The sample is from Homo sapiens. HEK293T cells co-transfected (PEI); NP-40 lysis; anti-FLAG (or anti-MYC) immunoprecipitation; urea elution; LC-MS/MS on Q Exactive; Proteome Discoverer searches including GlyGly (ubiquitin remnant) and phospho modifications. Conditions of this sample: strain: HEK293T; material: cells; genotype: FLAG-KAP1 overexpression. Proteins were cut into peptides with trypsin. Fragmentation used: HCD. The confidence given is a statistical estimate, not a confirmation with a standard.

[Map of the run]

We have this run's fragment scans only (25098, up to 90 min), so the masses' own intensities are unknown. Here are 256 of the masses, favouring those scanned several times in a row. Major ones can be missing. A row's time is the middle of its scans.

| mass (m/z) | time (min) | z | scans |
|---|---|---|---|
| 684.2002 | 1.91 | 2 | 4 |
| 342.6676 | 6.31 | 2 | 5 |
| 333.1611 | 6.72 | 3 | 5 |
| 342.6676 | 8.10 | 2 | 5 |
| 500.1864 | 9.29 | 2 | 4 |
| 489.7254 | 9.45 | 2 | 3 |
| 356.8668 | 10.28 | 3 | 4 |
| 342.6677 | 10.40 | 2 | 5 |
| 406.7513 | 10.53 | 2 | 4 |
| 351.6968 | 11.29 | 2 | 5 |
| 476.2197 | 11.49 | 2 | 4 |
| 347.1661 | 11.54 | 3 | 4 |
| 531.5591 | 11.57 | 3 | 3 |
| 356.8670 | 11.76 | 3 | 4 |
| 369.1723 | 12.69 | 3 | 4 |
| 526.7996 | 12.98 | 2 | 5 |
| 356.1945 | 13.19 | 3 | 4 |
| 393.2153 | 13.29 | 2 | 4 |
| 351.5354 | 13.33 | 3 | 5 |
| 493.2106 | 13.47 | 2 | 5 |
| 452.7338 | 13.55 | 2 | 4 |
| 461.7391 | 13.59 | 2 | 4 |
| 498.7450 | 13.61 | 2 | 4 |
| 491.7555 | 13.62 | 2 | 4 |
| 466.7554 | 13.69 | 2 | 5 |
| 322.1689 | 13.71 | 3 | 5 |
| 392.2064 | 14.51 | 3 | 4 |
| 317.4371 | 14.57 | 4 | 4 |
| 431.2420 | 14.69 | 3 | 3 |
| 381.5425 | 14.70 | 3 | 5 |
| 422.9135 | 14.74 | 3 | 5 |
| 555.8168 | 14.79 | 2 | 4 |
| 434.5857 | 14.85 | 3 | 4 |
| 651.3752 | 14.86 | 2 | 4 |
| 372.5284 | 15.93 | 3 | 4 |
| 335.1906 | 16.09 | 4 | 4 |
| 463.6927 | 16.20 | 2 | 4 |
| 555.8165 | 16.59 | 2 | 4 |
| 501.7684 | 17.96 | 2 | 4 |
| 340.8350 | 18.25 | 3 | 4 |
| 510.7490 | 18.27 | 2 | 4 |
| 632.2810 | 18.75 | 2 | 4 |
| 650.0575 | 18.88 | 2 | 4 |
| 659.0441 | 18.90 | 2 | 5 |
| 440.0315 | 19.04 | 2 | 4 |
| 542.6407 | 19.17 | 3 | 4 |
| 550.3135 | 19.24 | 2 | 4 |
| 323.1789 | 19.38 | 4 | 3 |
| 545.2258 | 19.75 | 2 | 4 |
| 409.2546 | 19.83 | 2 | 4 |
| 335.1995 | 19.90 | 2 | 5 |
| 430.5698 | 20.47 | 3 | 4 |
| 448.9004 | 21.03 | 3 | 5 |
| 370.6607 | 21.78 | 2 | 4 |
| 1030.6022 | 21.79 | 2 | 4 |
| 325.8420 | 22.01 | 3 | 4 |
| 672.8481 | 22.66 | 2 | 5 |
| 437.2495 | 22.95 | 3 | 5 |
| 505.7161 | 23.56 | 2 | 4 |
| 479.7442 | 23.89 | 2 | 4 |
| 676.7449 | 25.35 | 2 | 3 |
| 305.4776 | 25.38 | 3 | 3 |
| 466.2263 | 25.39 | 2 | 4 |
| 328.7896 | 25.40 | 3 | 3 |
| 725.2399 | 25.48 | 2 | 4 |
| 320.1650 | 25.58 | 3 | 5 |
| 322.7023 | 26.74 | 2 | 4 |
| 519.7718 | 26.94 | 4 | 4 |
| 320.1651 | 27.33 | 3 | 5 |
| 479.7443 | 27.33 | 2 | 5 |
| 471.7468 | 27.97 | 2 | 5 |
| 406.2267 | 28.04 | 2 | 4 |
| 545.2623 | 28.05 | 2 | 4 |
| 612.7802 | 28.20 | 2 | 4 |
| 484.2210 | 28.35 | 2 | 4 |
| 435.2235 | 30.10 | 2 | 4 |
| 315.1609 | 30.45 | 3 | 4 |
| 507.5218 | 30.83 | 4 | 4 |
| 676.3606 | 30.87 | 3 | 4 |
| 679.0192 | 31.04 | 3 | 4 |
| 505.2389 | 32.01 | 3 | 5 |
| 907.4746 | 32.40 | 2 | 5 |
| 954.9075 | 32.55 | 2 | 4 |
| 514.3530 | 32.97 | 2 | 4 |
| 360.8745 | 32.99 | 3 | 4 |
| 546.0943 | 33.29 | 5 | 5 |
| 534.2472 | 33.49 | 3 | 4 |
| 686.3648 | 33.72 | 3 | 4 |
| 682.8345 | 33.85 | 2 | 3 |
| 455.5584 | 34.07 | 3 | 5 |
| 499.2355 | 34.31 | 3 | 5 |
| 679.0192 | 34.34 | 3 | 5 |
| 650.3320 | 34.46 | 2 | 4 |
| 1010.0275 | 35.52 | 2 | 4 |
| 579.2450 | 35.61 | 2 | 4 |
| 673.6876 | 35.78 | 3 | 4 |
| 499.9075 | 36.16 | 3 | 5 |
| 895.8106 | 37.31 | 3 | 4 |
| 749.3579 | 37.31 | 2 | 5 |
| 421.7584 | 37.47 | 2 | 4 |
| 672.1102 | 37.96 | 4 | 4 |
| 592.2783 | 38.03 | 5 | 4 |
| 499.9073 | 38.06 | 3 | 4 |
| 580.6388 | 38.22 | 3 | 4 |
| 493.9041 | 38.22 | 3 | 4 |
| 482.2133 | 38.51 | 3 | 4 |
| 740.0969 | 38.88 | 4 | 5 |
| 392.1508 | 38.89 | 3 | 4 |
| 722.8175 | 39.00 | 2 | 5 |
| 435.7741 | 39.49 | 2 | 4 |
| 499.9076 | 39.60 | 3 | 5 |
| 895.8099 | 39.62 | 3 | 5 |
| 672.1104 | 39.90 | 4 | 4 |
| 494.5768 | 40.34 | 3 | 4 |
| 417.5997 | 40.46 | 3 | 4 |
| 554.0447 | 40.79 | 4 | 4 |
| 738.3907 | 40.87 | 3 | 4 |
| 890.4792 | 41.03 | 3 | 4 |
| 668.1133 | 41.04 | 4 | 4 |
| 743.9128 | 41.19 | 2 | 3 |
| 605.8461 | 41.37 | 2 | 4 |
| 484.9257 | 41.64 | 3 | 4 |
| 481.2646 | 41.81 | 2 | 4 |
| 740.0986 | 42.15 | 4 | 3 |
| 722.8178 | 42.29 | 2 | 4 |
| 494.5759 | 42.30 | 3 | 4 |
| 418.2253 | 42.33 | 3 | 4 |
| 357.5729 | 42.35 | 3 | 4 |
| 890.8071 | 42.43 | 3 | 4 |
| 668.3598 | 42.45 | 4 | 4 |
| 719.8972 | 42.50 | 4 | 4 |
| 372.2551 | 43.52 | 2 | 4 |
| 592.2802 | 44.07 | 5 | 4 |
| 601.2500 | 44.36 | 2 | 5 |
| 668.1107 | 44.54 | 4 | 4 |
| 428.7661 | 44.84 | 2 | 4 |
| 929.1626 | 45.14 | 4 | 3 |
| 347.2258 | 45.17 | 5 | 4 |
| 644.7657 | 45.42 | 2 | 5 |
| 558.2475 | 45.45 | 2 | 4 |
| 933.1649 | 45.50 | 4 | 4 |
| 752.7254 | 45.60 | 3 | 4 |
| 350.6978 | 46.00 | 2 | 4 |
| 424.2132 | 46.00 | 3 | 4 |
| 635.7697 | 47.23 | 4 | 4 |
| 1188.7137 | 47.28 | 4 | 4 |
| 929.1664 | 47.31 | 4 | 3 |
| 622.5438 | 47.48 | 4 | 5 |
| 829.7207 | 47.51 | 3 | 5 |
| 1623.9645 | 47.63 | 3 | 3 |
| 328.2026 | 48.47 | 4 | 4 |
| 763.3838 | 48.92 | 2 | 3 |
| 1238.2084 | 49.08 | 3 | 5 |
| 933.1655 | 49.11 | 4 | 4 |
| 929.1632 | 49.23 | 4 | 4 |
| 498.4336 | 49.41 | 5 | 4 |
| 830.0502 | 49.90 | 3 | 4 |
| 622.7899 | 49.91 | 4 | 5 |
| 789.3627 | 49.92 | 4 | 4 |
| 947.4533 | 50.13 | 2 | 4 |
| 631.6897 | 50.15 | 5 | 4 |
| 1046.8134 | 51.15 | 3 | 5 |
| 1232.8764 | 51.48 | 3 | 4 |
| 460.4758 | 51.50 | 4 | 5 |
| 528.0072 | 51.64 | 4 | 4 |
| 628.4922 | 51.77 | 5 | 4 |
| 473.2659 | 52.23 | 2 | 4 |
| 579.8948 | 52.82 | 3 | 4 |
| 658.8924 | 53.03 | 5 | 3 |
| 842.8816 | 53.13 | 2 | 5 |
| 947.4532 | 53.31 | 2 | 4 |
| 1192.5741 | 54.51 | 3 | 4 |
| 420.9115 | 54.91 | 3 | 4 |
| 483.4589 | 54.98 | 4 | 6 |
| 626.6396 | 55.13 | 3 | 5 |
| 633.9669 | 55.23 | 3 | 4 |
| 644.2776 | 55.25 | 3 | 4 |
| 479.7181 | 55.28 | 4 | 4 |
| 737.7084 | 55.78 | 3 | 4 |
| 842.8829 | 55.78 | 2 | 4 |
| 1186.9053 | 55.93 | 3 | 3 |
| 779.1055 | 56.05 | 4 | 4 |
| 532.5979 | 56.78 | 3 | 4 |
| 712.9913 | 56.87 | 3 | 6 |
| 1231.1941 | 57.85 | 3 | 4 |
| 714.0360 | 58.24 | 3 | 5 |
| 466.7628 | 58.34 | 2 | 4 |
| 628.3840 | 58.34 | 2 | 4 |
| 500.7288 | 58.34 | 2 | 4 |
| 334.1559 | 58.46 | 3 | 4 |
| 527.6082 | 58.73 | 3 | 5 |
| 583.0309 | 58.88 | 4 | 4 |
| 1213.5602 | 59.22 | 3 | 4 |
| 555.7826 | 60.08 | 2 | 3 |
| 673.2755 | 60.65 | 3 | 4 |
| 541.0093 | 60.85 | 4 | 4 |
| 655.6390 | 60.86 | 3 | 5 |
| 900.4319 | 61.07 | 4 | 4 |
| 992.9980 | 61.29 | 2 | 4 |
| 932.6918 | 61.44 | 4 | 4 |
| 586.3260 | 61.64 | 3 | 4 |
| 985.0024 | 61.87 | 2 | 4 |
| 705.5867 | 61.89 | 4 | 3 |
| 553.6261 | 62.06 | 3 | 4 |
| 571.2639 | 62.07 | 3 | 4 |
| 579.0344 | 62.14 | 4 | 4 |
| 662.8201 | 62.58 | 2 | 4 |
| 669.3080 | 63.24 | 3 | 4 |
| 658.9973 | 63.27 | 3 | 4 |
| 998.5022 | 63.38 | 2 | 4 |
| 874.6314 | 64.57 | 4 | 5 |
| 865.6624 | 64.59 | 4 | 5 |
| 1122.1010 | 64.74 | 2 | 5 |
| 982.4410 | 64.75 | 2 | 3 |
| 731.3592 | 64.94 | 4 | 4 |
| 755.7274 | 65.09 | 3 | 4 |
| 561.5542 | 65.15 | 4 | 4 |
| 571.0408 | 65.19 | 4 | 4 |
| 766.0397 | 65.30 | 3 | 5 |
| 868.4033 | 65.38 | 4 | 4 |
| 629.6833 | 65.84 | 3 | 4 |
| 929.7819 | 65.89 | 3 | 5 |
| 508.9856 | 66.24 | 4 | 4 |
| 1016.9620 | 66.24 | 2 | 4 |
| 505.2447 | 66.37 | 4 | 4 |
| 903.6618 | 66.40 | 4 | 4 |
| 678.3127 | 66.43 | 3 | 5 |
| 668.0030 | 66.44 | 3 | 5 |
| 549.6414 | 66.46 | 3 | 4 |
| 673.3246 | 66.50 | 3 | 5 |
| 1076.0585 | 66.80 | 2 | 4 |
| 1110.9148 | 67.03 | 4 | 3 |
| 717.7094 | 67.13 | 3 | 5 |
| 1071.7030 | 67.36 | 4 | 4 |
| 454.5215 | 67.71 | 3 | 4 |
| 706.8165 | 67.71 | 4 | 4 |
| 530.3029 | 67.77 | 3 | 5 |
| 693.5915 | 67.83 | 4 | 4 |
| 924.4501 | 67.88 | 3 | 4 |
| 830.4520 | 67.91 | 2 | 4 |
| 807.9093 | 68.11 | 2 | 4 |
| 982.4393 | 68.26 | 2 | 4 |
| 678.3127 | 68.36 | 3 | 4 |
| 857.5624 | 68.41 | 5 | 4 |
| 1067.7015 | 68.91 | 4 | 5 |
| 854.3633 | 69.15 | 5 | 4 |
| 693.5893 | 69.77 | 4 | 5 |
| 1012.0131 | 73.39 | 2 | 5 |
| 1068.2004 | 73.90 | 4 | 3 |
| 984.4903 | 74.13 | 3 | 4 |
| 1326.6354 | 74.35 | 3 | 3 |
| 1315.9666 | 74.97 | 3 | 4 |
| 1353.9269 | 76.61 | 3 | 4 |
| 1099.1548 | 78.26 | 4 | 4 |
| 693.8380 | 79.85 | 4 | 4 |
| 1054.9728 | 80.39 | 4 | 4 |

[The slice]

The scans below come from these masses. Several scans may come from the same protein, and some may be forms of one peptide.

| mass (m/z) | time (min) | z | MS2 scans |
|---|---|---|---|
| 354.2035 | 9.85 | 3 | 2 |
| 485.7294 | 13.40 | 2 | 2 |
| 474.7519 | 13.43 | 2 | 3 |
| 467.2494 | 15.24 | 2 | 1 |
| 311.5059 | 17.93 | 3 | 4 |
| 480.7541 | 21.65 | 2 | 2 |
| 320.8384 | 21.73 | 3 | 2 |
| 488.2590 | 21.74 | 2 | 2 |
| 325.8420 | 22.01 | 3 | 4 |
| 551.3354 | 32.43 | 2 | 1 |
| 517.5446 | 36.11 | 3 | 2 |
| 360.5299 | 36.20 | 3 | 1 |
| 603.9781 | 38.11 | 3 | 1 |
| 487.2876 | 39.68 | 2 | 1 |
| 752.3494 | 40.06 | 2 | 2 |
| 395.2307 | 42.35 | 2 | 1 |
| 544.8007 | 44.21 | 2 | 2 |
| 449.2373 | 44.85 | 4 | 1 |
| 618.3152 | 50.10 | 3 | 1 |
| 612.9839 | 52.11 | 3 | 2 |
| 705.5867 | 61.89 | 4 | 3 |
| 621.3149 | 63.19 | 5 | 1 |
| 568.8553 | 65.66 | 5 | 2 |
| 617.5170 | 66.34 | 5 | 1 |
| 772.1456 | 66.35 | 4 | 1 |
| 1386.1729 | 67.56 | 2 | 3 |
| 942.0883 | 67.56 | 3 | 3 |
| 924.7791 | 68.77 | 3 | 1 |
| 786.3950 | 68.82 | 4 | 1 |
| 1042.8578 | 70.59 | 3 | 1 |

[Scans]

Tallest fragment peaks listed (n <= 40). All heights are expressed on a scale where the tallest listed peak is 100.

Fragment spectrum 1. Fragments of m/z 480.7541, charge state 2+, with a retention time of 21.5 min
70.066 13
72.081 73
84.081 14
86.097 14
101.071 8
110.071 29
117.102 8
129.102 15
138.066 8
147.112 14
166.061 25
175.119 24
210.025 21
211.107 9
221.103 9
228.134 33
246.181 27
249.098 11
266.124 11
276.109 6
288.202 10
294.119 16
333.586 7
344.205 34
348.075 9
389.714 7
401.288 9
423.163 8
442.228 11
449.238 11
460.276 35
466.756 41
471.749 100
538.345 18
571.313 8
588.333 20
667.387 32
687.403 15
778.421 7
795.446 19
Interpretation: [Formyl]-HQEHILR
Confidence: strong, 90%
Ion assignments: 175.119 = y1, 288.202 = y2, 401.288 = y3, 538.345 = y4, 667.387 = y5, 795.446 = y6, 166.061 = b1, 294.119 = b2, 423.163 = b3, 778.421 = y6-NH3, 389.714 = y6-NH3²⁺, 276.109 = b2-H2O, 138.066 = a1, 266.124 = a2, 471.749 = precursor-H2O²⁺, 86.097 = imm L/I, 101.071 = imm Q, 110.071 = imm H

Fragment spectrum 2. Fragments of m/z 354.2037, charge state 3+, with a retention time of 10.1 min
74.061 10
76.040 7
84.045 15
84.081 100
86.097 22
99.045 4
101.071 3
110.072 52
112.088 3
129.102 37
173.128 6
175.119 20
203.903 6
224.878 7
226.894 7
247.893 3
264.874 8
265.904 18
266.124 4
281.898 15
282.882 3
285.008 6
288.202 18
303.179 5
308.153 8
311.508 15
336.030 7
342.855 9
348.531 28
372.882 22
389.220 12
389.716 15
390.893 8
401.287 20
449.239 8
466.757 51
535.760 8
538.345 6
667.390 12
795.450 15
Compared with scan 1, this peptide measures about 100.10 Da heavier. Recurring here: scan 1's y1, y2, y3, y4, y5 and y6.
Interpretation: KHQEHILR
Confidence: very strong, 99%
Ion assignments: 175.119 = y1, 288.202 = y2, 401.287 = y3, 538.345 = y4, 667.390 = y5, 795.450 = y6, 466.757 = y7²⁺, 311.508 = y7³⁺, 389.220 = y6-H2O²⁺, 389.716 = y6-NH3²⁺, 348.531 = precursor-NH3³⁺, 266.124 = HQ internal, 84.045 = imm E-H2O, 84.081 = imm K-NH3, 86.097 = imm L/I, 101.071 = imm Q, 110.072 = imm H, 112.088 = imm R-NH3

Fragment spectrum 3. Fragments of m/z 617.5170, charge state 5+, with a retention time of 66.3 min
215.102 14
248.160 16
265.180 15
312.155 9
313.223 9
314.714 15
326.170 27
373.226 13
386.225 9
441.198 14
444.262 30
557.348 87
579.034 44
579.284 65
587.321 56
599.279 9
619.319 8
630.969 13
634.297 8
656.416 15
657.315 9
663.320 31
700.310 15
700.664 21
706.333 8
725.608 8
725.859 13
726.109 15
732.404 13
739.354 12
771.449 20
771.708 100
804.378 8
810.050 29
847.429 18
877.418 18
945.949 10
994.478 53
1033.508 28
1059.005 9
Interpretation: ALKMIVDPVEPHGEMKFQWDLNAWTK
Confidence: very strong, 99%
Ion assignments: 248.160 = y2, 619.319 = y5, 732.404 = y6, 847.429 = y7, 1033.508 = y8, 877.418 = y14²⁺, 945.949 = y15²⁺, 630.969 = y15³⁺, 994.478 = y16²⁺, 663.320 = y16³⁺, 1059.005 = y17²⁺, 706.333 = y17³⁺, 739.354 = y18³⁺, 771.708 = y19³⁺, 810.050 = y20³⁺, 313.223 = b3, 444.262 = b4, 557.348 = b5, 656.416 = b6, 771.449 = b7, 386.225 = b7²⁺, 215.102 = VD internal, 312.155 = VDP internal, 326.170 = PVE internal, 373.226 = LKM internal, 441.198 = DPVE internal

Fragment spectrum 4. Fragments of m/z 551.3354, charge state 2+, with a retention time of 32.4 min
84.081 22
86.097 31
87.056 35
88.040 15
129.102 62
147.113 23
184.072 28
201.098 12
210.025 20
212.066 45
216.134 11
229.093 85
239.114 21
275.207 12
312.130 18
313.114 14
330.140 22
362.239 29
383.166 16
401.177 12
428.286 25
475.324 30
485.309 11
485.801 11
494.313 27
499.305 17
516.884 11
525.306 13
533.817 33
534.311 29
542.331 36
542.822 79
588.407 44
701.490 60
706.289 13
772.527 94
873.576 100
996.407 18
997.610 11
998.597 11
Interpretation: NNTALLLSKK
Confidence: very strong, 99%
Ion assignments: 147.113 = y1, 275.207 = y2, 362.239 = y3, 475.324 = y4, 588.407 = y5, 701.490 = y6, 772.527 = y7, 873.576 = y8, 494.313 = y9²⁺, 229.093 = b2, 330.140 = b3, 401.177 = b4, 129.102 = y1-H2O, 428.286 = y8-H2O²⁺, 485.309 = y9-H2O²⁺, 485.801 = y9-NH3²⁺, 212.066 = b2-NH3, 312.130 = b3-H2O, 313.114 = b3-NH3, 383.166 = b4-H2O, 87.056 = a1, 201.098 = a2, 542.331 = precursor-H2O²⁺, 542.822 = precursor-NH3²⁺, 216.134 = SK internal, 84.081 = imm K-NH3, 86.097 = imm L/I

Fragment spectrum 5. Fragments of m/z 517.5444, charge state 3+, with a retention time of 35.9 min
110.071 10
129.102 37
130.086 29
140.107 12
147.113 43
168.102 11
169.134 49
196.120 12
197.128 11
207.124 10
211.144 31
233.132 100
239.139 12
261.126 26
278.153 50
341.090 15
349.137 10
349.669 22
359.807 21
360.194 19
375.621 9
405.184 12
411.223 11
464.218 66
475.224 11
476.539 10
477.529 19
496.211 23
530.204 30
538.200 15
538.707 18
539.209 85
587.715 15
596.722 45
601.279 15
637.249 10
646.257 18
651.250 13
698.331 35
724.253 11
Interpretation: M[Oxidation]IVDPVEPHGEMK with an iron(III) ion in place of three protons (+52.911 Da) (unlocalised)
Confidence: strong, 90%
Ion assignments: 147.113 = y1, 278.153 = y2, 464.218 = y4, 601.279 = y5, 698.331 = y6, 349.669 = y6²⁺, 538.707 = y9²⁺, 261.126 = b2, 360.194 = b3, 475.224 = b4, 637.249 = b11²⁺, 129.102 = y1-H2O, 130.086 = y1-NH3, 587.715 = y10-NH3²⁺, 197.128 = b2-CH4SO, 411.223 = b4-CH4SO, 233.132 = a2, 496.211 = precursor-CH4SO³⁺, 110.071 = imm H

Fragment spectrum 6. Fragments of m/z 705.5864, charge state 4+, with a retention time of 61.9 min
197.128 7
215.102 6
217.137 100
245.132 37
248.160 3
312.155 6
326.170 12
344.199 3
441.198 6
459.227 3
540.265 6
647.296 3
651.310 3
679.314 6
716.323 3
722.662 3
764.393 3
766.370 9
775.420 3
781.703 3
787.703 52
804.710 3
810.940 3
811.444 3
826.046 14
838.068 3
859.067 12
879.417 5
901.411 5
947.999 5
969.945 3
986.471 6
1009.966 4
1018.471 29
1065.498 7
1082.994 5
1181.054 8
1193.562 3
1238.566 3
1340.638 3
Interpretation: MIVDPVEPHGEM[Oxidation]KFQWDLNAW[Dioxidation]TK
Confidence: strong, 85%
Other possibilities: another sequence or form (very weak, 15%)
Ion assignments: 248.160 = y2, 651.310 = y5, 764.393 = y6, 879.417 = y7, 1065.498 = y8, 1193.562 = y9, 1340.638 = y10, 901.411 = y14²⁺, 969.945 = y15²⁺, 1018.471 = y16²⁺, 679.314 = y16³⁺, 1082.994 = y17²⁺, 1181.054 = y19²⁺, 787.703 = y19³⁺, 1238.566 = y20²⁺, 826.046 = y20³⁺, 859.067 = y21³⁺, 245.132 = b2, 344.199 = b3, 459.227 = b4, 986.471 = y16-CH4SO²⁺, 1009.966 = y16-NH3²⁺, 217.137 = a2, 197.128 = PV internal, 215.102 = VD internal, 312.155 = VDP internal, 326.170 = PVE internal, 441.198 = DPVE internal

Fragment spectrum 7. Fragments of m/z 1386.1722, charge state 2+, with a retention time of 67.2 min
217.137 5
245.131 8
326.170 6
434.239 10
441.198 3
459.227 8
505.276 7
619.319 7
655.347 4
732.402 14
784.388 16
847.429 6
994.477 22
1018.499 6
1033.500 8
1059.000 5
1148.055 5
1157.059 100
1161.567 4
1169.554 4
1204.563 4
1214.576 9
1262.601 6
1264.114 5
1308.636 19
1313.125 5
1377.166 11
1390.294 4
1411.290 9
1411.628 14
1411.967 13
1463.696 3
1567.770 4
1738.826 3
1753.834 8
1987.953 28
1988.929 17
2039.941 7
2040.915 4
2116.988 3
Against scan 3, the neutral mass is about 312.22 Da lighter. The peaks in common include scan 3's y5, y6, y7, y8, y16²⁺ and y17²⁺. Moved by the same mass: that scan's b5 to 245.131 (b2 here), b7 to 459.227 (b4 here).
Interpretation: MIVDPVEPHGEMKFQWDLNAWTK
Confidence: very strong, 99%
Ion assignments: 434.239 = y3, 505.276 = y4, 619.319 = y5, 732.402 = y6, 847.429 = y7, 1033.500 = y8, 1161.567 = y9, 1308.636 = y10, 1567.770 = y12, 1753.834 = y14, 1987.953 = y16, 994.477 = y16²⁺, 2116.988 = y17, 1059.000 = y17²⁺, 1157.059 = y19²⁺, 1214.576 = y20²⁺, 1264.114 = y21²⁺, 245.131 = b2, 459.227 = b4, 655.347 = b6, 784.388 = b7, 1018.499 = b9, 1204.563 = b11, 1463.696 = b13, 1738.826 = b15, 2039.941 = b17, 1169.554 = b20²⁺, 1262.601 = b21²⁺, 1313.125 = b22²⁺, 1148.055 = y19-H2O²⁺, 217.137 = a2, 1377.166 = precursor-H2O²⁺, 326.170 = PVE internal, 441.198 = DPVE internal

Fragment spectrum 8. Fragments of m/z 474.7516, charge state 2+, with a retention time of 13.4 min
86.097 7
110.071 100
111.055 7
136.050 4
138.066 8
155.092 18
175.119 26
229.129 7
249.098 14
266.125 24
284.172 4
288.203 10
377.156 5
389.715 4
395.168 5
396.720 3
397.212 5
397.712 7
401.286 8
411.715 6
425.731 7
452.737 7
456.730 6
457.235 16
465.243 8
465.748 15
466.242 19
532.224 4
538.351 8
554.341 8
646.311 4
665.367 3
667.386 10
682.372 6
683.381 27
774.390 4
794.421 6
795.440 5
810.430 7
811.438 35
Against scan 1, this peptide measures about 12.00 Da lighter. Recurring here: scan 1's y1, y2 and y3.
Interpretation: HQEH[Oxidation]ILR
Confidence: moderate, 75%
Other possibilities: another sequence or form (very weak, 25%)
Ion assignments: 175.119 = y1, 288.203 = y2, 401.286 = y3, 554.341 = y4, 683.381 = y5, 811.438 = y6, 266.125 = b2, 395.168 = b3, 774.390 = b6, 665.367 = y5-H2O, 794.421 = y6-NH3, 397.712 = y6-NH3²⁺, 249.098 = b2-NH3, 377.156 = b3-H2O, 465.748 = precursor-H2O²⁺, 466.242 = precursor-NH3²⁺, 86.097 = imm L/I, 110.071 = imm H

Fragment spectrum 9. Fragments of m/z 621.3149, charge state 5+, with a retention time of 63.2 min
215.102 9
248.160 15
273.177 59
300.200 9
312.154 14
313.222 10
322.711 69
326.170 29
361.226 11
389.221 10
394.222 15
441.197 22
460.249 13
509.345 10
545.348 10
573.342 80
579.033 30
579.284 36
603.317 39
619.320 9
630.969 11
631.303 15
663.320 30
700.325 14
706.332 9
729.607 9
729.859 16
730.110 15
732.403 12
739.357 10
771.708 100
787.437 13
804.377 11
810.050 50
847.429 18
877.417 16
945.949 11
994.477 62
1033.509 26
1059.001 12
Interpretation: ALKM[Oxidation]IVDPVEPHGEMKFQWDLNAWTK as its M+3 isotope
Confidence: very strong, 99%
Ion assignments: 248.160 = y2, 619.320 = y5, 732.403 = y6, 847.429 = y7, 1033.509 = y8, 877.417 = y14²⁺, 945.949 = y15²⁺, 630.969 = y15³⁺, 994.477 = y16²⁺, 663.320 = y16³⁺, 1059.001 = y17²⁺, 706.332 = y17³⁺, 739.357 = y18³⁺, 771.708 = y19³⁺, 810.050 = y20³⁺, 313.222 = b3, 573.342 = b5, 787.437 = b7, 394.222 = b7²⁺, 509.345 = b5-CH4SO, 545.348 = a5, 215.102 = VD internal, 312.154 = VDP internal, 326.170 = PVE internal, 389.221 = LKM[Oxidation] internal, 441.197 = DPVE internal, 631.303 = y15³⁺ M+1

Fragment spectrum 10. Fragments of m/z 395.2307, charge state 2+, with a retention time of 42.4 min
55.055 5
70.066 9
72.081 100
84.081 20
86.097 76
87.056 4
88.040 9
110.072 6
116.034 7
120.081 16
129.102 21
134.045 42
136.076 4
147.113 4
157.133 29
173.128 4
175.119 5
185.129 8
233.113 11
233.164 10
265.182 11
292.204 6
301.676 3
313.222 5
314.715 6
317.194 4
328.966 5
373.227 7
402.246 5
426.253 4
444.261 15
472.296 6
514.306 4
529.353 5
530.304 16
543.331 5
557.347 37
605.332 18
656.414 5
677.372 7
Compared with scan 3, this peptide measures about 2294.10 Da lighter. Recurring here: scan 3's b3, b4, b5 and b6.
Interpretation: ALKMIVD
Confidence: strong, 95%
Ion assignments: 134.045 = y1, 233.113 = y2, 605.332 = y5, 185.129 = b2, 313.222 = b3, 444.261 = b4, 557.347 = b5, 656.414 = b6, 116.034 = y1-H2O, 426.253 = b4-H2O, 157.133 = a2, 529.353 = a5, 373.227 = LKM internal, 472.296 = KMIV internal, 72.081 = imm V, 84.081 = imm K-NH3, 86.097 = imm L/I, 88.040 = imm D

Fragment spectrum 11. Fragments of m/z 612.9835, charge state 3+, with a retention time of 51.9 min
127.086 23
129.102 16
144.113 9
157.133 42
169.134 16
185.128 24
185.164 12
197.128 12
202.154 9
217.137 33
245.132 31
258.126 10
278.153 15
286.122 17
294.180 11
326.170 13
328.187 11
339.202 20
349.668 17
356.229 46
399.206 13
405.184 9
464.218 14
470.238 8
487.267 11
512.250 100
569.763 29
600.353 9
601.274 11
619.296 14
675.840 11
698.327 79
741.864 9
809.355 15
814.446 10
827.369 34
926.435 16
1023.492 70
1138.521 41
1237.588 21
Compared with scan 5, this peptide measures about 286.32 Da heavier. Shared peaks include that scan's y2, y4, y5, y6 and y6²⁺.
Interpretation: ALK[Carbamyl]MIVDPVEPHGEMK
Confidence: strong, 85%
Other possibilities: another sequence or form (very weak, 15%)
Ion assignments: 278.153 = y2, 464.218 = y4, 601.274 = y5, 698.327 = y6, 349.668 = y6²⁺, 827.369 = y7, 926.435 = y8, 1023.492 = y9, 512.250 = y9²⁺, 1138.521 = y10, 569.763 = y10²⁺, 1237.588 = y11, 619.296 = y11²⁺, 675.840 = y12²⁺, 185.128 = b2, 356.229 = b3, 487.267 = b4, 600.353 = b5, 814.446 = b7, 129.102 = y1-H2O, 809.355 = y7-H2O, 405.184 = y7-H2O²⁺, 339.202 = b3-NH3, 470.238 = b4-NH3, 157.133 = a2, 169.134 = PV-CO internal, 197.128 = PV internal, 217.137 = MI-CO internal, 245.132 = MI internal, 326.170 = PVE internal, 328.187 = IVD internal

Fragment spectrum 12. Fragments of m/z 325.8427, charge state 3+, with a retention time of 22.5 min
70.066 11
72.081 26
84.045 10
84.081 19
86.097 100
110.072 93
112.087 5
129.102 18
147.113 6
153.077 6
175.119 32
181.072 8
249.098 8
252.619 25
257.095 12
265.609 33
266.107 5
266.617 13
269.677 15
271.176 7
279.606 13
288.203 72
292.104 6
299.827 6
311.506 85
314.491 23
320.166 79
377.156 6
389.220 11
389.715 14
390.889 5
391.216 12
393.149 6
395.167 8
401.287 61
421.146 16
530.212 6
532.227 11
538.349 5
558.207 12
Relative to scan 1, the neutral mass is about 15.01 Da heavier. Recurring here: that scan's y1, y2, y3 and y4. Moved by the same mass: that scan's b1 to 181.072.
Interpretation: [Carbamyl]-HQEHILR
Confidence: strong, 85%
Other possibilities: another sequence or form (very weak, 15%)
Ion assignments: 175.119 = y1, 288.203 = y2, 401.287 = y3, 538.349 = y4, 269.677 = y4²⁺, 181.072 = b1, 271.176 = y2-NH3, 389.220 = y6-H2O²⁺, 389.715 = y6-NH3²⁺, 292.104 = b2-NH3, 421.146 = b3-NH3, 558.207 = b4-NH3, 279.606 = b4-NH3²⁺, 153.077 = a1, 320.166 = precursor-NH3³⁺, 377.156 = QEH-H2O internal, 395.167 = QEH internal, 84.045 = imm E-H2O, 86.097 = imm L/I, 110.072 = imm H, 112.087 = imm R-NH3

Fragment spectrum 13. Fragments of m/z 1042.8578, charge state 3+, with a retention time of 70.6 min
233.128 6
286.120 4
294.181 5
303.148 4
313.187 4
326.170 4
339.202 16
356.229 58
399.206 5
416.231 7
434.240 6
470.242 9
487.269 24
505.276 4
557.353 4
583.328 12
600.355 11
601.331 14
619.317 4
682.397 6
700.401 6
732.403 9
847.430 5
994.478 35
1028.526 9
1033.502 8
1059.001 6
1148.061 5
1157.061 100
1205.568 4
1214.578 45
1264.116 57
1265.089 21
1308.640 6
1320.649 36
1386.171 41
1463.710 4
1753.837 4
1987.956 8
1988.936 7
Against scan 3, this peptide measures about 43.00 Da heavier. The peaks in common include scan 3's y5, y6, y7, y8, y16²⁺ and y17²⁺. Shifted by that mass: that scan's b3 to 356.229, b4 to 487.269, b5 to 600.355.
Interpretation: ALK[Carbamyl]MIVDPVEPHGEMKFQWDLNAWTK
Confidence: strong, 85%
Other possibilities: another sequence or form (very weak, 15%)
Ion assignments: 434.240 = y3, 505.276 = y4, 619.317 = y5, 732.403 = y6, 847.430 = y7, 1033.502 = y8, 1308.640 = y10, 1753.837 = y14, 1987.956 = y16, 994.478 = y16²⁺, 1059.001 = y17²⁺, 1157.061 = y19²⁺, 1214.578 = y20²⁺, 1264.116 = y21²⁺, 1320.649 = y22²⁺, 1386.171 = y23²⁺, 356.229 = b3, 487.269 = b4, 600.355 = b5, 416.231 = y3-H2O, 1148.061 = y19-H2O²⁺, 1205.568 = y20-H2O²⁺, 339.202 = b3-NH3, 470.242 = b4-NH3, 583.328 = b5-NH3, 682.397 = b6-NH3, 303.148 = K[Carbamyl]M internal, 326.170 = PVE internal

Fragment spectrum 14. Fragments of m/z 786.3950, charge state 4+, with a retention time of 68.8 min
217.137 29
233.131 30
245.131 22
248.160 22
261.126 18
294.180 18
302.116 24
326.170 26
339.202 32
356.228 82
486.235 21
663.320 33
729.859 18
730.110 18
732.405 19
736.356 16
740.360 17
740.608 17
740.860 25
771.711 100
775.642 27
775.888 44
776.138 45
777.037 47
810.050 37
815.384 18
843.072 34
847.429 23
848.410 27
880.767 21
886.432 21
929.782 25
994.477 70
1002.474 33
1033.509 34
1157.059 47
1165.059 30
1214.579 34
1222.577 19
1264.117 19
Interpretation: ALK[Carbamyl]M[Oxidation]IVDPVEPHGEMKFQWDLNAWTK
Confidence: very weak, 35%
Other possibilities: another sequence or form (moderate, 65%)
Ion assignments: 248.160 = y2, 732.405 = y6, 847.429 = y7, 1033.509 = y8, 994.477 = y16²⁺, 663.320 = y16³⁺, 1157.059 = y19²⁺, 771.711 = y19³⁺, 1214.579 = y20²⁺, 810.050 = y20³⁺, 1264.117 = y21²⁺, 843.072 = y21³⁺, 880.767 = y22³⁺, 929.782 = y23³⁺, 740.360 = y24⁴⁺, 356.228 = b3, 339.202 = b3-NH3, 486.235 = b4-NH3, 233.131 = M[Oxidation]I-CO internal, 261.126 = M[Oxidation]I internal, 326.170 = PVE internal, 740.608 = y24⁴⁺ M+1, 740.860 = y24⁴⁺ M+2

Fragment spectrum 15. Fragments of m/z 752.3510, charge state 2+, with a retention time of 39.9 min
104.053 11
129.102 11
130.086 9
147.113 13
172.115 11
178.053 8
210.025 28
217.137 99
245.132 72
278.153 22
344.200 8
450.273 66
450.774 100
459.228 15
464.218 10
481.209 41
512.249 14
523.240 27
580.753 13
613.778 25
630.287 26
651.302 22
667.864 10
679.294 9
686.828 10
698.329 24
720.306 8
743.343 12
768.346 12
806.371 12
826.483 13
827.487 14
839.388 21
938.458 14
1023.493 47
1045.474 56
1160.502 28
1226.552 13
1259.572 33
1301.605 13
Relative to scan 7, this peptide measures about 1267.64 Da lighter. Recurring here: that scan's b2 and b4. Moved by the same mass, divided by the ion's charge: that scan's b22²⁺ to 679.294 (b12²⁺ here), y19²⁺ to 523.240 (y9²⁺ here), y20²⁺ to 580.753 (y10²⁺ here), y21²⁺ to 630.287 (y11²⁺ here).
Interpretation: MIVDPVEPHGEMK + a sodium ion in place of a proton (+21.982 Da) (site open)
Confidence: strong, 90%
Ion assignments: 147.113 = y1, 278.153 = y2, 464.218 = y4, 698.329 = y6, 1045.474 = y9, 523.240 = y9²⁺, 1160.502 = y10, 580.753 = y10²⁺, 1259.572 = y11, 630.287 = y11²⁺, 686.828 = y12²⁺, 245.132 = b2, 344.200 = b3, 459.228 = b4, 806.371 = b7, 1226.552 = b11, 613.778 = b11²⁺, 679.294 = b12²⁺, 129.102 = y1-H2O, 130.086 = y1-NH3, 217.137 = a2, 743.343 = precursor-H2O²⁺, 104.053 = imm M

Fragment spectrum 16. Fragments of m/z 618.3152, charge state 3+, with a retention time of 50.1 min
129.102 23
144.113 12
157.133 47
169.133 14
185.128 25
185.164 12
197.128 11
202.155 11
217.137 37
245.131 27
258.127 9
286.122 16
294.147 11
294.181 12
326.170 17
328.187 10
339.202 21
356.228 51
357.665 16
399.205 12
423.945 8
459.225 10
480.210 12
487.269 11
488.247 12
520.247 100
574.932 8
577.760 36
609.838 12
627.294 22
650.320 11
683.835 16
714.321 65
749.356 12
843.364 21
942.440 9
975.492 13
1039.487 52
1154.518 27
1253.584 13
Against scan 11, this peptide measures about 16.00 Da heavier. Recurring here: that scan's b2, b3 and b4. Shifted by that mass, divided by the ion's charge: scan 11's y2 to 294.147, y4 to 480.210, y6 to 714.321, y6²⁺ to 357.665, y7 to 843.364.
Interpretation: ALK[Carbamyl]MIVDPVEPHGEM[Oxidation]K
Confidence: strong, 90%
Ion assignments: 294.147 = y2, 480.210 = y4, 714.321 = y6, 357.665 = y6²⁺, 843.364 = y7, 942.440 = y8, 1039.487 = y9, 520.247 = y9²⁺, 1154.518 = y10, 577.760 = y10²⁺, 1253.584 = y11, 627.294 = y11²⁺, 683.835 = y12²⁺, 749.356 = y13²⁺, 185.128 = b2, 356.228 = b3, 487.269 = b4, 129.102 = y1-H2O, 650.320 = y6-CH4SO, 975.492 = y9-CH4SO, 488.247 = y9-CH4SO²⁺, 339.202 = b3-NH3, 157.133 = a2, 169.133 = PV-CO internal, 197.128 = PV internal, 217.137 = MI-CO internal, 245.131 = MI internal, 326.170 = PVE internal, 328.187 = IVD internal, 459.225 = MIVD internal

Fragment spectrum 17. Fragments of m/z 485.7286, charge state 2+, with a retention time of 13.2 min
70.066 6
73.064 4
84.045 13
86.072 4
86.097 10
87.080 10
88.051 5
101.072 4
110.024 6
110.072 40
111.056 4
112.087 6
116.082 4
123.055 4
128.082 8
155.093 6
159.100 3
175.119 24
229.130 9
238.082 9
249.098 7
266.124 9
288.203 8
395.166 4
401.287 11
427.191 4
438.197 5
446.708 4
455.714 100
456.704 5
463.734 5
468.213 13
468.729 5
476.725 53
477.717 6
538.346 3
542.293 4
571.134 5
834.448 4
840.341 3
Compared with scan 12, the neutral mass is about 5.06 Da lighter. Shared peaks include scan 12's y1, y2, y3 and y4.
Interpretation: HQEHILR + a calcium ion in place of two protons (+37.947 Da) (site open)
Confidence: strong, 90%
Ion assignments: 175.119 = y1, 288.203 = y2, 401.287 = y3, 538.346 = y4, 266.124 = b2, 249.098 = b2-NH3, 476.725 = precursor-H2O²⁺, 84.045 = imm Q-NH3, 86.097 = imm L/I, 101.072 = imm Q, 110.072 = imm H, 112.087 = imm R-NH3

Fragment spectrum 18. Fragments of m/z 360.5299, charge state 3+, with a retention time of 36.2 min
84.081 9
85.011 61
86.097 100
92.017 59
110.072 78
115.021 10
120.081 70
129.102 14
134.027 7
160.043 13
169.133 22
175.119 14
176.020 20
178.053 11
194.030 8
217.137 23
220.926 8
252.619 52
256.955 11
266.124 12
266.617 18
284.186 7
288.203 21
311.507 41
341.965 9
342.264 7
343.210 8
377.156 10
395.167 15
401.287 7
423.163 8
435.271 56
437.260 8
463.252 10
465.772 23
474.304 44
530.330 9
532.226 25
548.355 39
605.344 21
Interpretation: HQEHILRF
Confidence: strong, 95%
Ion assignments: 435.271 = y3, 548.355 = y4, 343.210 = y5²⁺, 266.124 = b2, 395.167 = b3, 532.226 = b4, 266.617 = b4²⁺, 463.252 = y7-NH3²⁺, 377.156 = b3-H2O, 86.097 = imm L/I, 110.072 = imm H, 120.081 = imm F

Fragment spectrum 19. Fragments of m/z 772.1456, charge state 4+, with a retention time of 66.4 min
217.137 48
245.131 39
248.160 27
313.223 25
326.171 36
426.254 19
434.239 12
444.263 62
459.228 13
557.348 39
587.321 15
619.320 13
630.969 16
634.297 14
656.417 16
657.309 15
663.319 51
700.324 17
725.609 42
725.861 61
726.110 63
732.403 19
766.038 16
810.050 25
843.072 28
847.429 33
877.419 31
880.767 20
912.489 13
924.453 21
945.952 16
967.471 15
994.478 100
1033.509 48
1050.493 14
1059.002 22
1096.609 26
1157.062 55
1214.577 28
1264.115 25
Interpretation: ALKMIVDPVEPHGEMKFQWDLNAWTK as its M+2 isotope
Confidence: very strong, 99%
Ion assignments: 248.160 = y2, 434.239 = y3, 619.320 = y5, 732.403 = y6, 847.429 = y7, 1033.509 = y8, 877.419 = y14²⁺, 945.952 = y15²⁺, 630.969 = y15³⁺, 994.478 = y16²⁺, 663.319 = y16³⁺, 1059.002 = y17²⁺, 1157.062 = y19²⁺, 1214.577 = y20²⁺, 810.050 = y20³⁺, 1264.115 = y21²⁺, 843.072 = y21³⁺, 880.767 = y22³⁺, 924.453 = y23³⁺, 725.609 = y24⁴⁺, 313.223 = b3, 444.263 = b4, 557.348 = b5, 656.417 = b6, 1096.609 = b10, 1050.493 = y17-NH3²⁺, 426.254 = b4-H2O, 217.137 = MI-CO internal, 245.131 = MI internal, 326.171 = PVE internal, 459.228 = MIVD internal, 725.861 = y24⁴⁺ M+1, 726.110 = y24⁴⁺ M+2

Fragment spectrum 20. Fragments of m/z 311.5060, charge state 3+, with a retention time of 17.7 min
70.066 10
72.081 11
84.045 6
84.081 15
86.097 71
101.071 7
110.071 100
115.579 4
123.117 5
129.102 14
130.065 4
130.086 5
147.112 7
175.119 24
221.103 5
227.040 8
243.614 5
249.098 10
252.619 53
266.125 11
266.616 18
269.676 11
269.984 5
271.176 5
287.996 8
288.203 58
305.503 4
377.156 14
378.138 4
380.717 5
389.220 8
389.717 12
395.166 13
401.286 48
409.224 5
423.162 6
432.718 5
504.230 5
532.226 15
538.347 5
Compared with scan 1, the neutral mass is about 28.00 Da lighter. The peaks in common include scan 1's y1, y2, y3 and y4. Moved by the same mass: scan 1's b2 to 266.125, b3 to 395.166.
Interpretation: HQEHILR
Confidence: very strong, 99%
Ion assignments: 175.119 = y1, 288.203 = y2, 401.286 = y3, 538.347 = y4, 269.676 = y4²⁺, 266.125 = b2, 395.166 = b3, 532.226 = b4, 266.616 = b4²⁺, 271.176 = y2-NH3, 389.220 = y6-H2O²⁺, 389.717 = y6-NH3²⁺, 249.098 = b2-NH3, 377.156 = b3-H2O, 378.138 = b3-NH3, 504.230 = a4, 305.503 = precursor-H2O³⁺, 84.045 = imm E-H2O, 86.097 = imm L/I, 101.071 = imm Q, 110.071 = imm H

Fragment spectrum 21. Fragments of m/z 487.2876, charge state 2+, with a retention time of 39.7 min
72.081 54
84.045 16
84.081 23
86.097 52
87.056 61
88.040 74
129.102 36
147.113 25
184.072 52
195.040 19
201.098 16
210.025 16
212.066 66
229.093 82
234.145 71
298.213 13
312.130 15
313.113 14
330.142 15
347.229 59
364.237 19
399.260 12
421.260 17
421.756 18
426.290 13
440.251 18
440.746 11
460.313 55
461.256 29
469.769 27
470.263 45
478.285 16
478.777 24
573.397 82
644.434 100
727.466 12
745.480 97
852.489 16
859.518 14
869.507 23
Relative to scan 4, the neutral mass is about 128.10 Da lighter. The peaks in common include scan 4's b2, b3 and y1. Shifted by that mass: scan 4's y3 to 234.145 (y2 here), y4 to 347.229 (y3 here), y5 to 460.313 (y4 here), y6 to 573.397 (y5 here), y7 to 644.434 (y6 here).
Interpretation: NNTALLLSK
Confidence: very strong, 99%
Ion assignments: 147.113 = y1, 234.145 = y2, 347.229 = y3, 460.313 = y4, 573.397 = y5, 644.434 = y6, 745.480 = y7, 859.518 = y8, 229.093 = b2, 330.142 = b3, 129.102 = y1-H2O, 727.466 = y7-H2O, 364.237 = y7-H2O²⁺, 421.260 = y8-H2O²⁺, 421.756 = y8-NH3²⁺, 212.066 = b2-NH3, 312.130 = b3-H2O, 313.113 = b3-NH3, 87.056 = a1, 201.098 = a2, 478.285 = precursor-H2O²⁺, 478.777 = precursor-NH3²⁺, 298.213 = ALL internal, 399.260 = TALL internal, 84.081 = imm K-NH3, 86.097 = imm L/I

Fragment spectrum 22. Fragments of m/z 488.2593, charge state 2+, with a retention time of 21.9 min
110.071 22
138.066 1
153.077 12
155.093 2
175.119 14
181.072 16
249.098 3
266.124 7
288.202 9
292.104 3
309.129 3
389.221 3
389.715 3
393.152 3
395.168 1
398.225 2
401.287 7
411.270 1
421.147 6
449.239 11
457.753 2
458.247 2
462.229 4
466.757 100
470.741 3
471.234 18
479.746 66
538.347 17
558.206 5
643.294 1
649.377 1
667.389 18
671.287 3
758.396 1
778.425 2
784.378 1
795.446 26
The same neutral mass as scan 12, at another charge. The peaks in common include scan 12's b1, y1, y2, y3 and y4.
Interpretation: [Carbamyl]-HQEHILR
Confidence: strong, 85%
Other possibilities: another sequence or form (very weak, 15%)
Ion assignments: 175.119 = y1, 288.202 = y2, 401.287 = y3, 538.347 = y4, 667.389 = y5, 795.446 = y6, 398.225 = y6²⁺, 181.072 = b1, 309.129 = b2, 649.377 = y5-H2O, 778.425 = y6-NH3, 389.221 = y6-H2O²⁺, 389.715 = y6-NH3²⁺, 292.104 = b2-NH3, 421.147 = b3-NH3, 558.206 = b4-NH3, 671.287 = b5-NH3, 784.378 = b6-NH3, 153.077 = a1, 479.746 = precursor-NH3²⁺, 395.168 = QEH internal, 110.071 = imm H

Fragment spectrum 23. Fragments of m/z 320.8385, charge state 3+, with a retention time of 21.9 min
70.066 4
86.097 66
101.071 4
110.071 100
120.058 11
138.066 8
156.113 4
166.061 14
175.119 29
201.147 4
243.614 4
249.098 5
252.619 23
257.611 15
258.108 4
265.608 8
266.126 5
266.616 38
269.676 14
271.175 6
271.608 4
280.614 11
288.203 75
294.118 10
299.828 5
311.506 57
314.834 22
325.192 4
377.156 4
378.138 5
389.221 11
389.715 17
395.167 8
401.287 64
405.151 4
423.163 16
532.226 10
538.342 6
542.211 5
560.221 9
The same neutral mass as scan 1, in a different charge state and at about the same time. The peaks in common include that scan's b1, b2, b3, y1, y2, y3 and y4.
Interpretation: [Formyl]-HQEHILR
Confidence: moderate, 75%
Other possibilities: another sequence or form (very weak, 25%)
Ion assignments: 175.119 = y1, 288.203 = y2, 401.287 = y3, 201.147 = y3²⁺, 538.342 = y4, 269.676 = y4²⁺, 166.061 = b1, 294.118 = b2, 423.163 = b3, 560.221 = b4, 280.614 = b4²⁺, 271.175 = y2-NH3, 325.192 = y5-H2O²⁺, 389.221 = y6-H2O²⁺, 389.715 = y6-NH3²⁺, 405.151 = b3-H2O, 542.211 = b4-H2O, 271.608 = b4-H2O²⁺, 138.066 = a1, 266.126 = a2, 395.167 = a3, 532.226 = a4, 314.834 = precursor-H2O³⁺, 258.108 = QE internal, 86.097 = imm L/I, 101.071 = imm Q, 110.071 = imm H

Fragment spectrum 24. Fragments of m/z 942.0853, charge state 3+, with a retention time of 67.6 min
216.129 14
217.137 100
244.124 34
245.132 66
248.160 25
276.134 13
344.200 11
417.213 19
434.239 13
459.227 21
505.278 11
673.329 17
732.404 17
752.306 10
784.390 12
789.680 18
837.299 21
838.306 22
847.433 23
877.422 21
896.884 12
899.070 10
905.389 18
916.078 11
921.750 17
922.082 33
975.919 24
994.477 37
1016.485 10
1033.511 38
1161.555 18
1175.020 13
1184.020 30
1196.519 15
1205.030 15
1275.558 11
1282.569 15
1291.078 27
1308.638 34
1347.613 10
Relative to scan 7, this peptide measures about 52.90 Da heavier. The peaks in common include that scan's b4, y3, y4, y6, y7, y8, y10 and y16²⁺. Moved by the same mass: scan 7's b7 to 837.299.
Interpretation: MIVDPVEPHGEMKFQWDLNAWTK plus an iron(III) ion in place of three protons (+52.911 Da), site not determined
Confidence: strong, 90%
Ion assignments: 248.160 = y2, 434.239 = y3, 505.278 = y4, 732.404 = y6, 847.433 = y7, 1033.511 = y8, 1308.638 = y10, 784.390 = y12²⁺, 877.422 = y14²⁺, 994.477 = y16²⁺, 245.132 = b2, 344.200 = b3, 459.227 = b4, 837.299 = b7, 417.213 = y3-NH3, 1016.485 = y8-NH3, 217.137 = a2, 276.134 = FQ internal, 838.306 = b7 M+1

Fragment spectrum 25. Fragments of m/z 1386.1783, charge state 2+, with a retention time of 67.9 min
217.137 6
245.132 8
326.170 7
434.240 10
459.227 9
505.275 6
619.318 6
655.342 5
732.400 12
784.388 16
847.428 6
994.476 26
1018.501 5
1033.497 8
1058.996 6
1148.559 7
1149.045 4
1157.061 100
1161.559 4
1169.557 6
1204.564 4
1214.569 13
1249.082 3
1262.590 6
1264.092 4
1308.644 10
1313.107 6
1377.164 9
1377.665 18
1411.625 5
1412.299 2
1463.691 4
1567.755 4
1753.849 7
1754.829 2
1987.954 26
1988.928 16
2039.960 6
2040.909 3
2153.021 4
The same precursor as scan 7. The peaks in common include that scan's y12, y14, y16, y16²⁺, y17²⁺, y19²⁺, y20²⁺ and y21²⁺.
Interpretation: MIVDPVEPHGEMKFQWDLNAWTK
Confidence: strong, 90%
Ion assignments: 434.240 = y3, 505.275 = y4, 619.318 = y5, 732.400 = y6, 847.428 = y7, 1033.497 = y8, 1161.559 = y9, 1308.644 = y10, 1567.755 = y12, 1753.849 = y14, 1987.954 = y16, 994.476 = y16²⁺, 1058.996 = y17²⁺, 1157.061 = y19²⁺, 1214.569 = y20²⁺, 1264.092 = y21²⁺, 245.132 = b2, 459.227 = b4, 655.342 = b6, 784.388 = b7, 1018.501 = b9, 1204.564 = b11, 1463.691 = b13, 2039.960 = b17, 2153.021 = b18, 1169.557 = b20²⁺, 1262.590 = b21²⁺, 1313.107 = b22²⁺, 1148.559 = y19-NH3²⁺, 217.137 = a2, 1377.164 = precursor-H2O²⁺, 1377.665 = precursor-NH3²⁺, 326.170 = PVE internal

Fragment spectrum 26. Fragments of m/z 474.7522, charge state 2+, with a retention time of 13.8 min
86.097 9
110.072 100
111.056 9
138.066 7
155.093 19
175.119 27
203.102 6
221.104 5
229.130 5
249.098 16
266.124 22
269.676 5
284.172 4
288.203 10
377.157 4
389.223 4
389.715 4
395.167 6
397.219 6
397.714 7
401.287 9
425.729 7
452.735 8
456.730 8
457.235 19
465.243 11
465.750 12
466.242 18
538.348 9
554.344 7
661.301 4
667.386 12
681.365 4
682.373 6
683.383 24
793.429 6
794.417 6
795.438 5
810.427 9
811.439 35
Compared with scan 20, this peptide measures about 15.99 Da heavier. The peaks in common include scan 20's b2, b3, y1, y2 and y3. Shifted by that mass: scan 20's y4 to 554.344.
Interpretation: HQEH[Oxidation]ILR
Confidence: moderate, 75%
Other possibilities: another sequence or form (very weak, 25%)
Ion assignments: 175.119 = y1, 288.203 = y2, 401.287 = y3, 554.344 = y4, 683.383 = y5, 811.439 = y6, 266.124 = b2, 395.167 = b3, 661.301 = b5, 793.429 = y6-H2O, 794.417 = y6-NH3, 397.219 = y6-H2O²⁺, 397.714 = y6-NH3²⁺, 249.098 = b2-NH3, 377.157 = b3-H2O, 465.750 = precursor-H2O²⁺, 466.242 = precursor-NH3²⁺, 86.097 = imm L/I, 110.072 = imm H

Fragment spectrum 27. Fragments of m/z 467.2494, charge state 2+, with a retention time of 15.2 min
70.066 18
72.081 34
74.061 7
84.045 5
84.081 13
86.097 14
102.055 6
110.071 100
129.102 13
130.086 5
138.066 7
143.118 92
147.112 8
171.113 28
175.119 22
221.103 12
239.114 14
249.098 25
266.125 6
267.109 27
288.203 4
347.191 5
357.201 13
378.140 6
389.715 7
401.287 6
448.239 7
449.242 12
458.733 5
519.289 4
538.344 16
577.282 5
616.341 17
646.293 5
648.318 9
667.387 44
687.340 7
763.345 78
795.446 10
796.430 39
Compared with scan 20, this peptide measures about 0.99 Da heavier. Shared peaks include that scan's y1, y2, y3 and y4. Shifted by that mass: scan 20's b2 to 267.109.
Interpretation: HQ[Deamidated]EHILR
Confidence: very strong, 99%
Ion assignments: 175.119 = y1, 288.203 = y2, 401.287 = y3, 538.344 = y4, 667.387 = y5, 796.430 = y6, 267.109 = b2, 646.293 = b5, 389.715 = y6-H2O²⁺, 249.098 = b2-H2O, 378.140 = b3-H2O, 239.114 = a2, 458.733 = precursor-NH3²⁺, 84.045 = imm E-H2O, 86.097 = imm L/I, 102.055 = imm E, 110.071 = imm H

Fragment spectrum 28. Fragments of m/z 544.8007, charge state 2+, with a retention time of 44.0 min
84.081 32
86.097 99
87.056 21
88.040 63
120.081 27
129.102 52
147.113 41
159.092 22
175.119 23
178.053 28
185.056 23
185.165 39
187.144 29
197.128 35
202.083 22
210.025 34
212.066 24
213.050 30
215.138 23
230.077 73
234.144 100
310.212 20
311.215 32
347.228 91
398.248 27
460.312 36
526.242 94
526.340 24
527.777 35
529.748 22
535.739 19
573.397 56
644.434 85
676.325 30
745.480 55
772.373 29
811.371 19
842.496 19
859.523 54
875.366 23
Against scan 21, the neutral mass is about 115.03 Da heavier. The peaks in common include that scan's y1, y2, y3, y4, y5, y6, y7 and y8.
Interpretation: DNNTALLLSK
Confidence: very strong, 99%
Ion assignments: 147.113 = y1, 234.144 = y2, 347.228 = y3, 460.312 = y4, 573.397 = y5, 644.434 = y6, 745.480 = y7, 859.523 = y8, 230.077 = b2, 129.102 = y1-H2O, 842.496 = y8-NH3, 212.066 = b2-H2O, 213.050 = b2-NH3, 88.040 = a1, 202.083 = a2, 84.081 = imm K-NH3, 86.097 = imm L/I, 87.056 = imm N

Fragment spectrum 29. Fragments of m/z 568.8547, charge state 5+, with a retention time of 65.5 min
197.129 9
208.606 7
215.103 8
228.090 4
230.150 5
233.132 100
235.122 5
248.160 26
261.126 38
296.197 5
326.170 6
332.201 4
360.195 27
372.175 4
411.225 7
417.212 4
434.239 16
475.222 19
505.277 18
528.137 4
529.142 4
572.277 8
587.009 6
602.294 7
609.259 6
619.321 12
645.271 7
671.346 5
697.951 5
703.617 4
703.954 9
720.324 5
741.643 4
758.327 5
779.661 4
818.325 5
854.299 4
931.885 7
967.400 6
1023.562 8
Interpretation: M[Oxidation]IVDPVEPHGEMKFQWDLNAWTK with an iron(III) ion in place of three protons (+52.911 Da); the site is not settled
Confidence: weak, 40%
Other possibilities: another sequence or form (weak, 60%)
Ion assignments: 248.160 = y2, 434.239 = y3, 505.277 = y4, 619.321 = y5, 261.126 = b2, 360.195 = b3, 475.222 = b4, 572.277 = b5, 671.346 = b6, 703.617 = b17³⁺, 230.150 = y2-H2O, 417.212 = y3-NH3, 602.294 = y5-NH3, 197.129 = b2-CH4SO, 296.197 = b3-CH4SO, 411.225 = b4-CH4SO, 233.132 = a2, 332.201 = a3, 215.103 = VD internal, 703.954 = b17³⁺ M+1

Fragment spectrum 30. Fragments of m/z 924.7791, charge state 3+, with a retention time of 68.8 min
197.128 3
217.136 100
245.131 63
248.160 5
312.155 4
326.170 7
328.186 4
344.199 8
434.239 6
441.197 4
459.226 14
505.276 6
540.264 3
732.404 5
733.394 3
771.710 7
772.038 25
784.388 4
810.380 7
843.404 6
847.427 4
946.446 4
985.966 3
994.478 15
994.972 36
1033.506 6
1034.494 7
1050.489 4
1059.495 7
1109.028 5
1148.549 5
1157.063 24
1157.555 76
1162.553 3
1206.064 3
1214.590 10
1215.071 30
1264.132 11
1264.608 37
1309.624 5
Compared with scan 25, the neutral mass is about 0.97 Da heavier. Shared peaks include scan 25's b2, b4, b7, y3, y4, y6, y7 and y8. Shifted by that mass, divided by the ion's charge: scan 25's y9 to 1162.553, y10 to 1309.624, y16²⁺ to 994.972, y17²⁺ to 1059.495, y19²⁺ to 1157.555.
Interpretation: MIVDPVEPHGEMKFQ[Deamidated]WDLNAWTK
Confidence: strong, 90%
Other possibilities: MIVDPVEPHGEMKFQWDLN[Deamidated]AWTK (very weak, 5%)
Ion assignments for the first candidate: 248.160 = y2, 434.239 = y3, 505.276 = y4, 732.404 = y6, 847.427 = y7, 1033.506 = y8, 1162.553 = y9, 1309.624 = y10, 946.446 = y15²⁺, 994.972 = y16²⁺, 1059.495 = y17²⁺, 1109.028 = y18²⁺, 1157.555 = y19²⁺, 1215.071 = y20²⁺, 810.380 = y20³⁺, 1264.608 = y21²⁺, 843.404 = y21³⁺, 245.131 = b2, 344.199 = b3, 459.226 = b4, 784.388 = b7, 985.966 = y16-H2O²⁺, 1050.489 = y17-H2O²⁺, 1148.549 = y19-H2O²⁺, 1206.064 = y20-H2O²⁺, 217.136 = a2, 197.128 = PV internal, 312.155 = VDP internal, 326.170 = PVE internal, 328.186 = IVD internal, 441.197 = DPVE internal

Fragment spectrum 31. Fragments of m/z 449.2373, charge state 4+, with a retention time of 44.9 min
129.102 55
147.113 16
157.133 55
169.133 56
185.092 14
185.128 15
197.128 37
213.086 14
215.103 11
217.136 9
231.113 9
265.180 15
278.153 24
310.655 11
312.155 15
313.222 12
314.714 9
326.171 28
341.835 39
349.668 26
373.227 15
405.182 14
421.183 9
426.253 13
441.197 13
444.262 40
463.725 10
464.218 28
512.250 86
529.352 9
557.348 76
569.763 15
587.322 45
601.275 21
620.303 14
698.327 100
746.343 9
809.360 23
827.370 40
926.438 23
Compared with scan 11, this peptide measures about 43.01 Da lighter. Shared peaks include that scan's y4, y5, y6, y6²⁺, y7, y8, y9²⁺ and y10²⁺. Moved by the same mass: that scan's b3 to 313.222, b4 to 444.262, b5 to 557.348.
Interpretation: ALKMIVDPVEPHGEMK
Confidence: very strong, 99%
Ion assignments: 147.113 = y1, 278.153 = y2, 464.218 = y4, 601.275 = y5, 698.327 = y6, 349.668 = y6²⁺, 827.370 = y7, 926.438 = y8, 463.725 = y8²⁺, 512.250 = y9²⁺, 341.835 = y9³⁺, 569.763 = y10²⁺, 185.128 = b2, 313.222 = b3, 444.262 = b4, 557.348 = b5, 129.102 = y1-H2O, 809.360 = y7-H2O, 405.182 = y7-H2O²⁺, 426.253 = b4-H2O, 157.133 = a2, 529.352 = a5, 169.133 = PV-CO internal, 185.092 = DP-CO internal, 197.128 = PV internal, 213.086 = DP internal, 215.103 = VD internal, 312.155 = VDP internal, 326.171 = PVE internal, 373.227 = LKM internal, 421.183 = EPHG internal, 441.197 = DPVE internal

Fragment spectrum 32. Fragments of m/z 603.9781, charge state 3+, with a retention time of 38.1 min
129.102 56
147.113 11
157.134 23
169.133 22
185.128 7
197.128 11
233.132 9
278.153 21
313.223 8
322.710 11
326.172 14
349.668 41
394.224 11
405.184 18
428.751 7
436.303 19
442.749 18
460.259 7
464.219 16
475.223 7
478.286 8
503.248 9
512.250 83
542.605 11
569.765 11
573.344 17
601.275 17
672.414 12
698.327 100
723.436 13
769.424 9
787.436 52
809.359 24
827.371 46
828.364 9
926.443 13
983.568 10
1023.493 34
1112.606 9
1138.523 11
Compared with scan 31, the neutral mass is about 15.99 Da heavier. Shared peaks include scan 31's y4, y5, y6, y6²⁺, y7, y8, y9²⁺ and y10²⁺. Shifted by that mass: that scan's b4 to 460.259, b5 to 573.344.
Interpretation: ALKM[Oxidation]IVDPVEPHGEMK
Confidence: very strong, 99%
Ion assignments: 147.113 = y1, 278.153 = y2, 464.219 = y4, 601.275 = y5, 698.327 = y6, 349.668 = y6²⁺, 827.371 = y7, 926.443 = y8, 1023.493 = y9, 512.250 = y9²⁺, 1138.523 = y10, 569.765 = y10²⁺, 542.605 = y14³⁺, 185.128 = b2, 313.223 = b3, 460.259 = b4, 573.344 = b5, 672.414 = b6, 787.436 = b7, 394.224 = b7²⁺, 442.749 = b8²⁺, 983.568 = b9, 1112.606 = b10, 129.102 = y1-H2O, 809.359 = y7-H2O, 405.184 = y7-H2O²⁺, 503.248 = y9-H2O²⁺, 723.436 = b7-CH4SO, 769.424 = b7-H2O, 157.134 = a2, 169.133 = PV-CO internal, 197.128 = PV internal, 326.172 = PVE internal, 475.223 = M[Oxidation]IVD internal

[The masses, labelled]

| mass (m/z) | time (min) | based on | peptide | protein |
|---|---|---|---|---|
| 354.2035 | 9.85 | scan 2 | KHQEHILR | TRIM28 |
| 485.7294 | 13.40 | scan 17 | HQEHILR + a calcium ion in place of two protons (+37.947 Da) (site open) | TRIM28 |
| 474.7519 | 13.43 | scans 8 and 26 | HQEH[Oxidation]ILR (uncertain) | TRIM28, if the peptide is right |
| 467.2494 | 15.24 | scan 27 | HQ[Deamidated]EHILR | TRIM28 |
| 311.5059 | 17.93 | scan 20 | HQEHILR | TRIM28 |
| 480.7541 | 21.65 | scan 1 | [Formyl]-HQEHILR | TRIM28 |
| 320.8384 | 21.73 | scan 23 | [Formyl]-HQEHILR (uncertain) | TRIM28, if the peptide is right |
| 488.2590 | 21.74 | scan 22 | [Carbamyl]-HQEHILR | TRIM28 |
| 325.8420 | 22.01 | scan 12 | [Carbamyl]-HQEHILR | TRIM28 |
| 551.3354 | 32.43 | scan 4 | NNTALLLSKK | TRIM28 |
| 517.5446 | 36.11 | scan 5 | M[Oxidation]IVDPVEPHGEMK and an iron(III) ion in place of three protons (+52.911 Da), position not fixed by the fragments | TRIM28 |
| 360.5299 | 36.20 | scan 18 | HQEHILRF | TRIM28 |
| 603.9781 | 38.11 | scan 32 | ALKM[Oxidation]IVDPVEPHGEMK | TRIM28 |
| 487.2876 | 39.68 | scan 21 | NNTALLLSK | TRIM28 |
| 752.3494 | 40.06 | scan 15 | MIVDPVEPHGEMK with a sodium ion in place of a proton (+21.982 Da); the site is not settled | TRIM28 |
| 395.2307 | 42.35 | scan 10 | ALKMIVD | TRIM28 |
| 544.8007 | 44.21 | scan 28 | DNNTALLLSK | TRIM28 |
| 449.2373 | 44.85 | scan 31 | ALKMIVDPVEPHGEMK | TRIM28 |
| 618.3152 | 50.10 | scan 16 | ALK[Carbamyl]MIVDPVEPHGEM[Oxidation]K | TRIM28 |
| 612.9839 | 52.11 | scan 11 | ALK[Carbamyl]MIVDPVEPHGEMK | TRIM28 |
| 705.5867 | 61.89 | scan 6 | MIVDPVEPHGEM[Oxidation]KFQWDLNAW[Dioxidation]TK | TRIM28 |
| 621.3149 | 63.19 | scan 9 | ALKM[Oxidation]IVDPVEPHGEMKFQWDLNAWTK as its M+3 isotope | TRIM28 |
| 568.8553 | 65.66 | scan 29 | M[Oxidation]IVDPVEPHGEMKFQWDLNAWTK with an iron(III) ion in place of three protons (+52.911 Da) (unlocalised) (only a guess) | TRIM28, if the peptide is right |
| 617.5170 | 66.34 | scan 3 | ALKMIVDPVEPHGEMKFQWDLNAWTK | TRIM28 |
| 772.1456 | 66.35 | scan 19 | ALKMIVDPVEPHGEMKFQWDLNAWTK as its M+2 isotope | TRIM28 |
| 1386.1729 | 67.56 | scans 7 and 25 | MIVDPVEPHGEMKFQWDLNAWTK | TRIM28 |
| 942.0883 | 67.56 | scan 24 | MIVDPVEPHGEMKFQWDLNAWTK with an iron(III) ion in place of three protons (+52.911 Da) (unlocalised) | TRIM28 |
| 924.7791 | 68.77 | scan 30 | MIVDPVEPHGEMKFQ[Deamidated]WDLNAWTK (site uncertain) | TRIM28 |
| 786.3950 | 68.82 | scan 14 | ALK[Carbamyl]M[Oxidation]IVDPVEPHGEMKFQWDLNAWTK (only a guess) | TRIM28, if the peptide is right |
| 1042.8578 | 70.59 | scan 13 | ALK[Carbamyl]MIVDPVEPHGEMKFQWDLNAWTK | TRIM28 |

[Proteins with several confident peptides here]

- Scans 1, 2, 3, 4, 5, 6, 7, 9, 10, 11, 12, 13, 15, 16, 17, 18, 19, 20, 21, 22, 24, 25, 27, 28, 30, 31 and 32: 11 peptides of Transcription intermediary factor 1-beta (TRIM28, Q13263). These scans cover residues 340-348, 356-366 and 375-400 of its 835 residues. Scans 8, 14, 23, 26 and 29 may belong here too.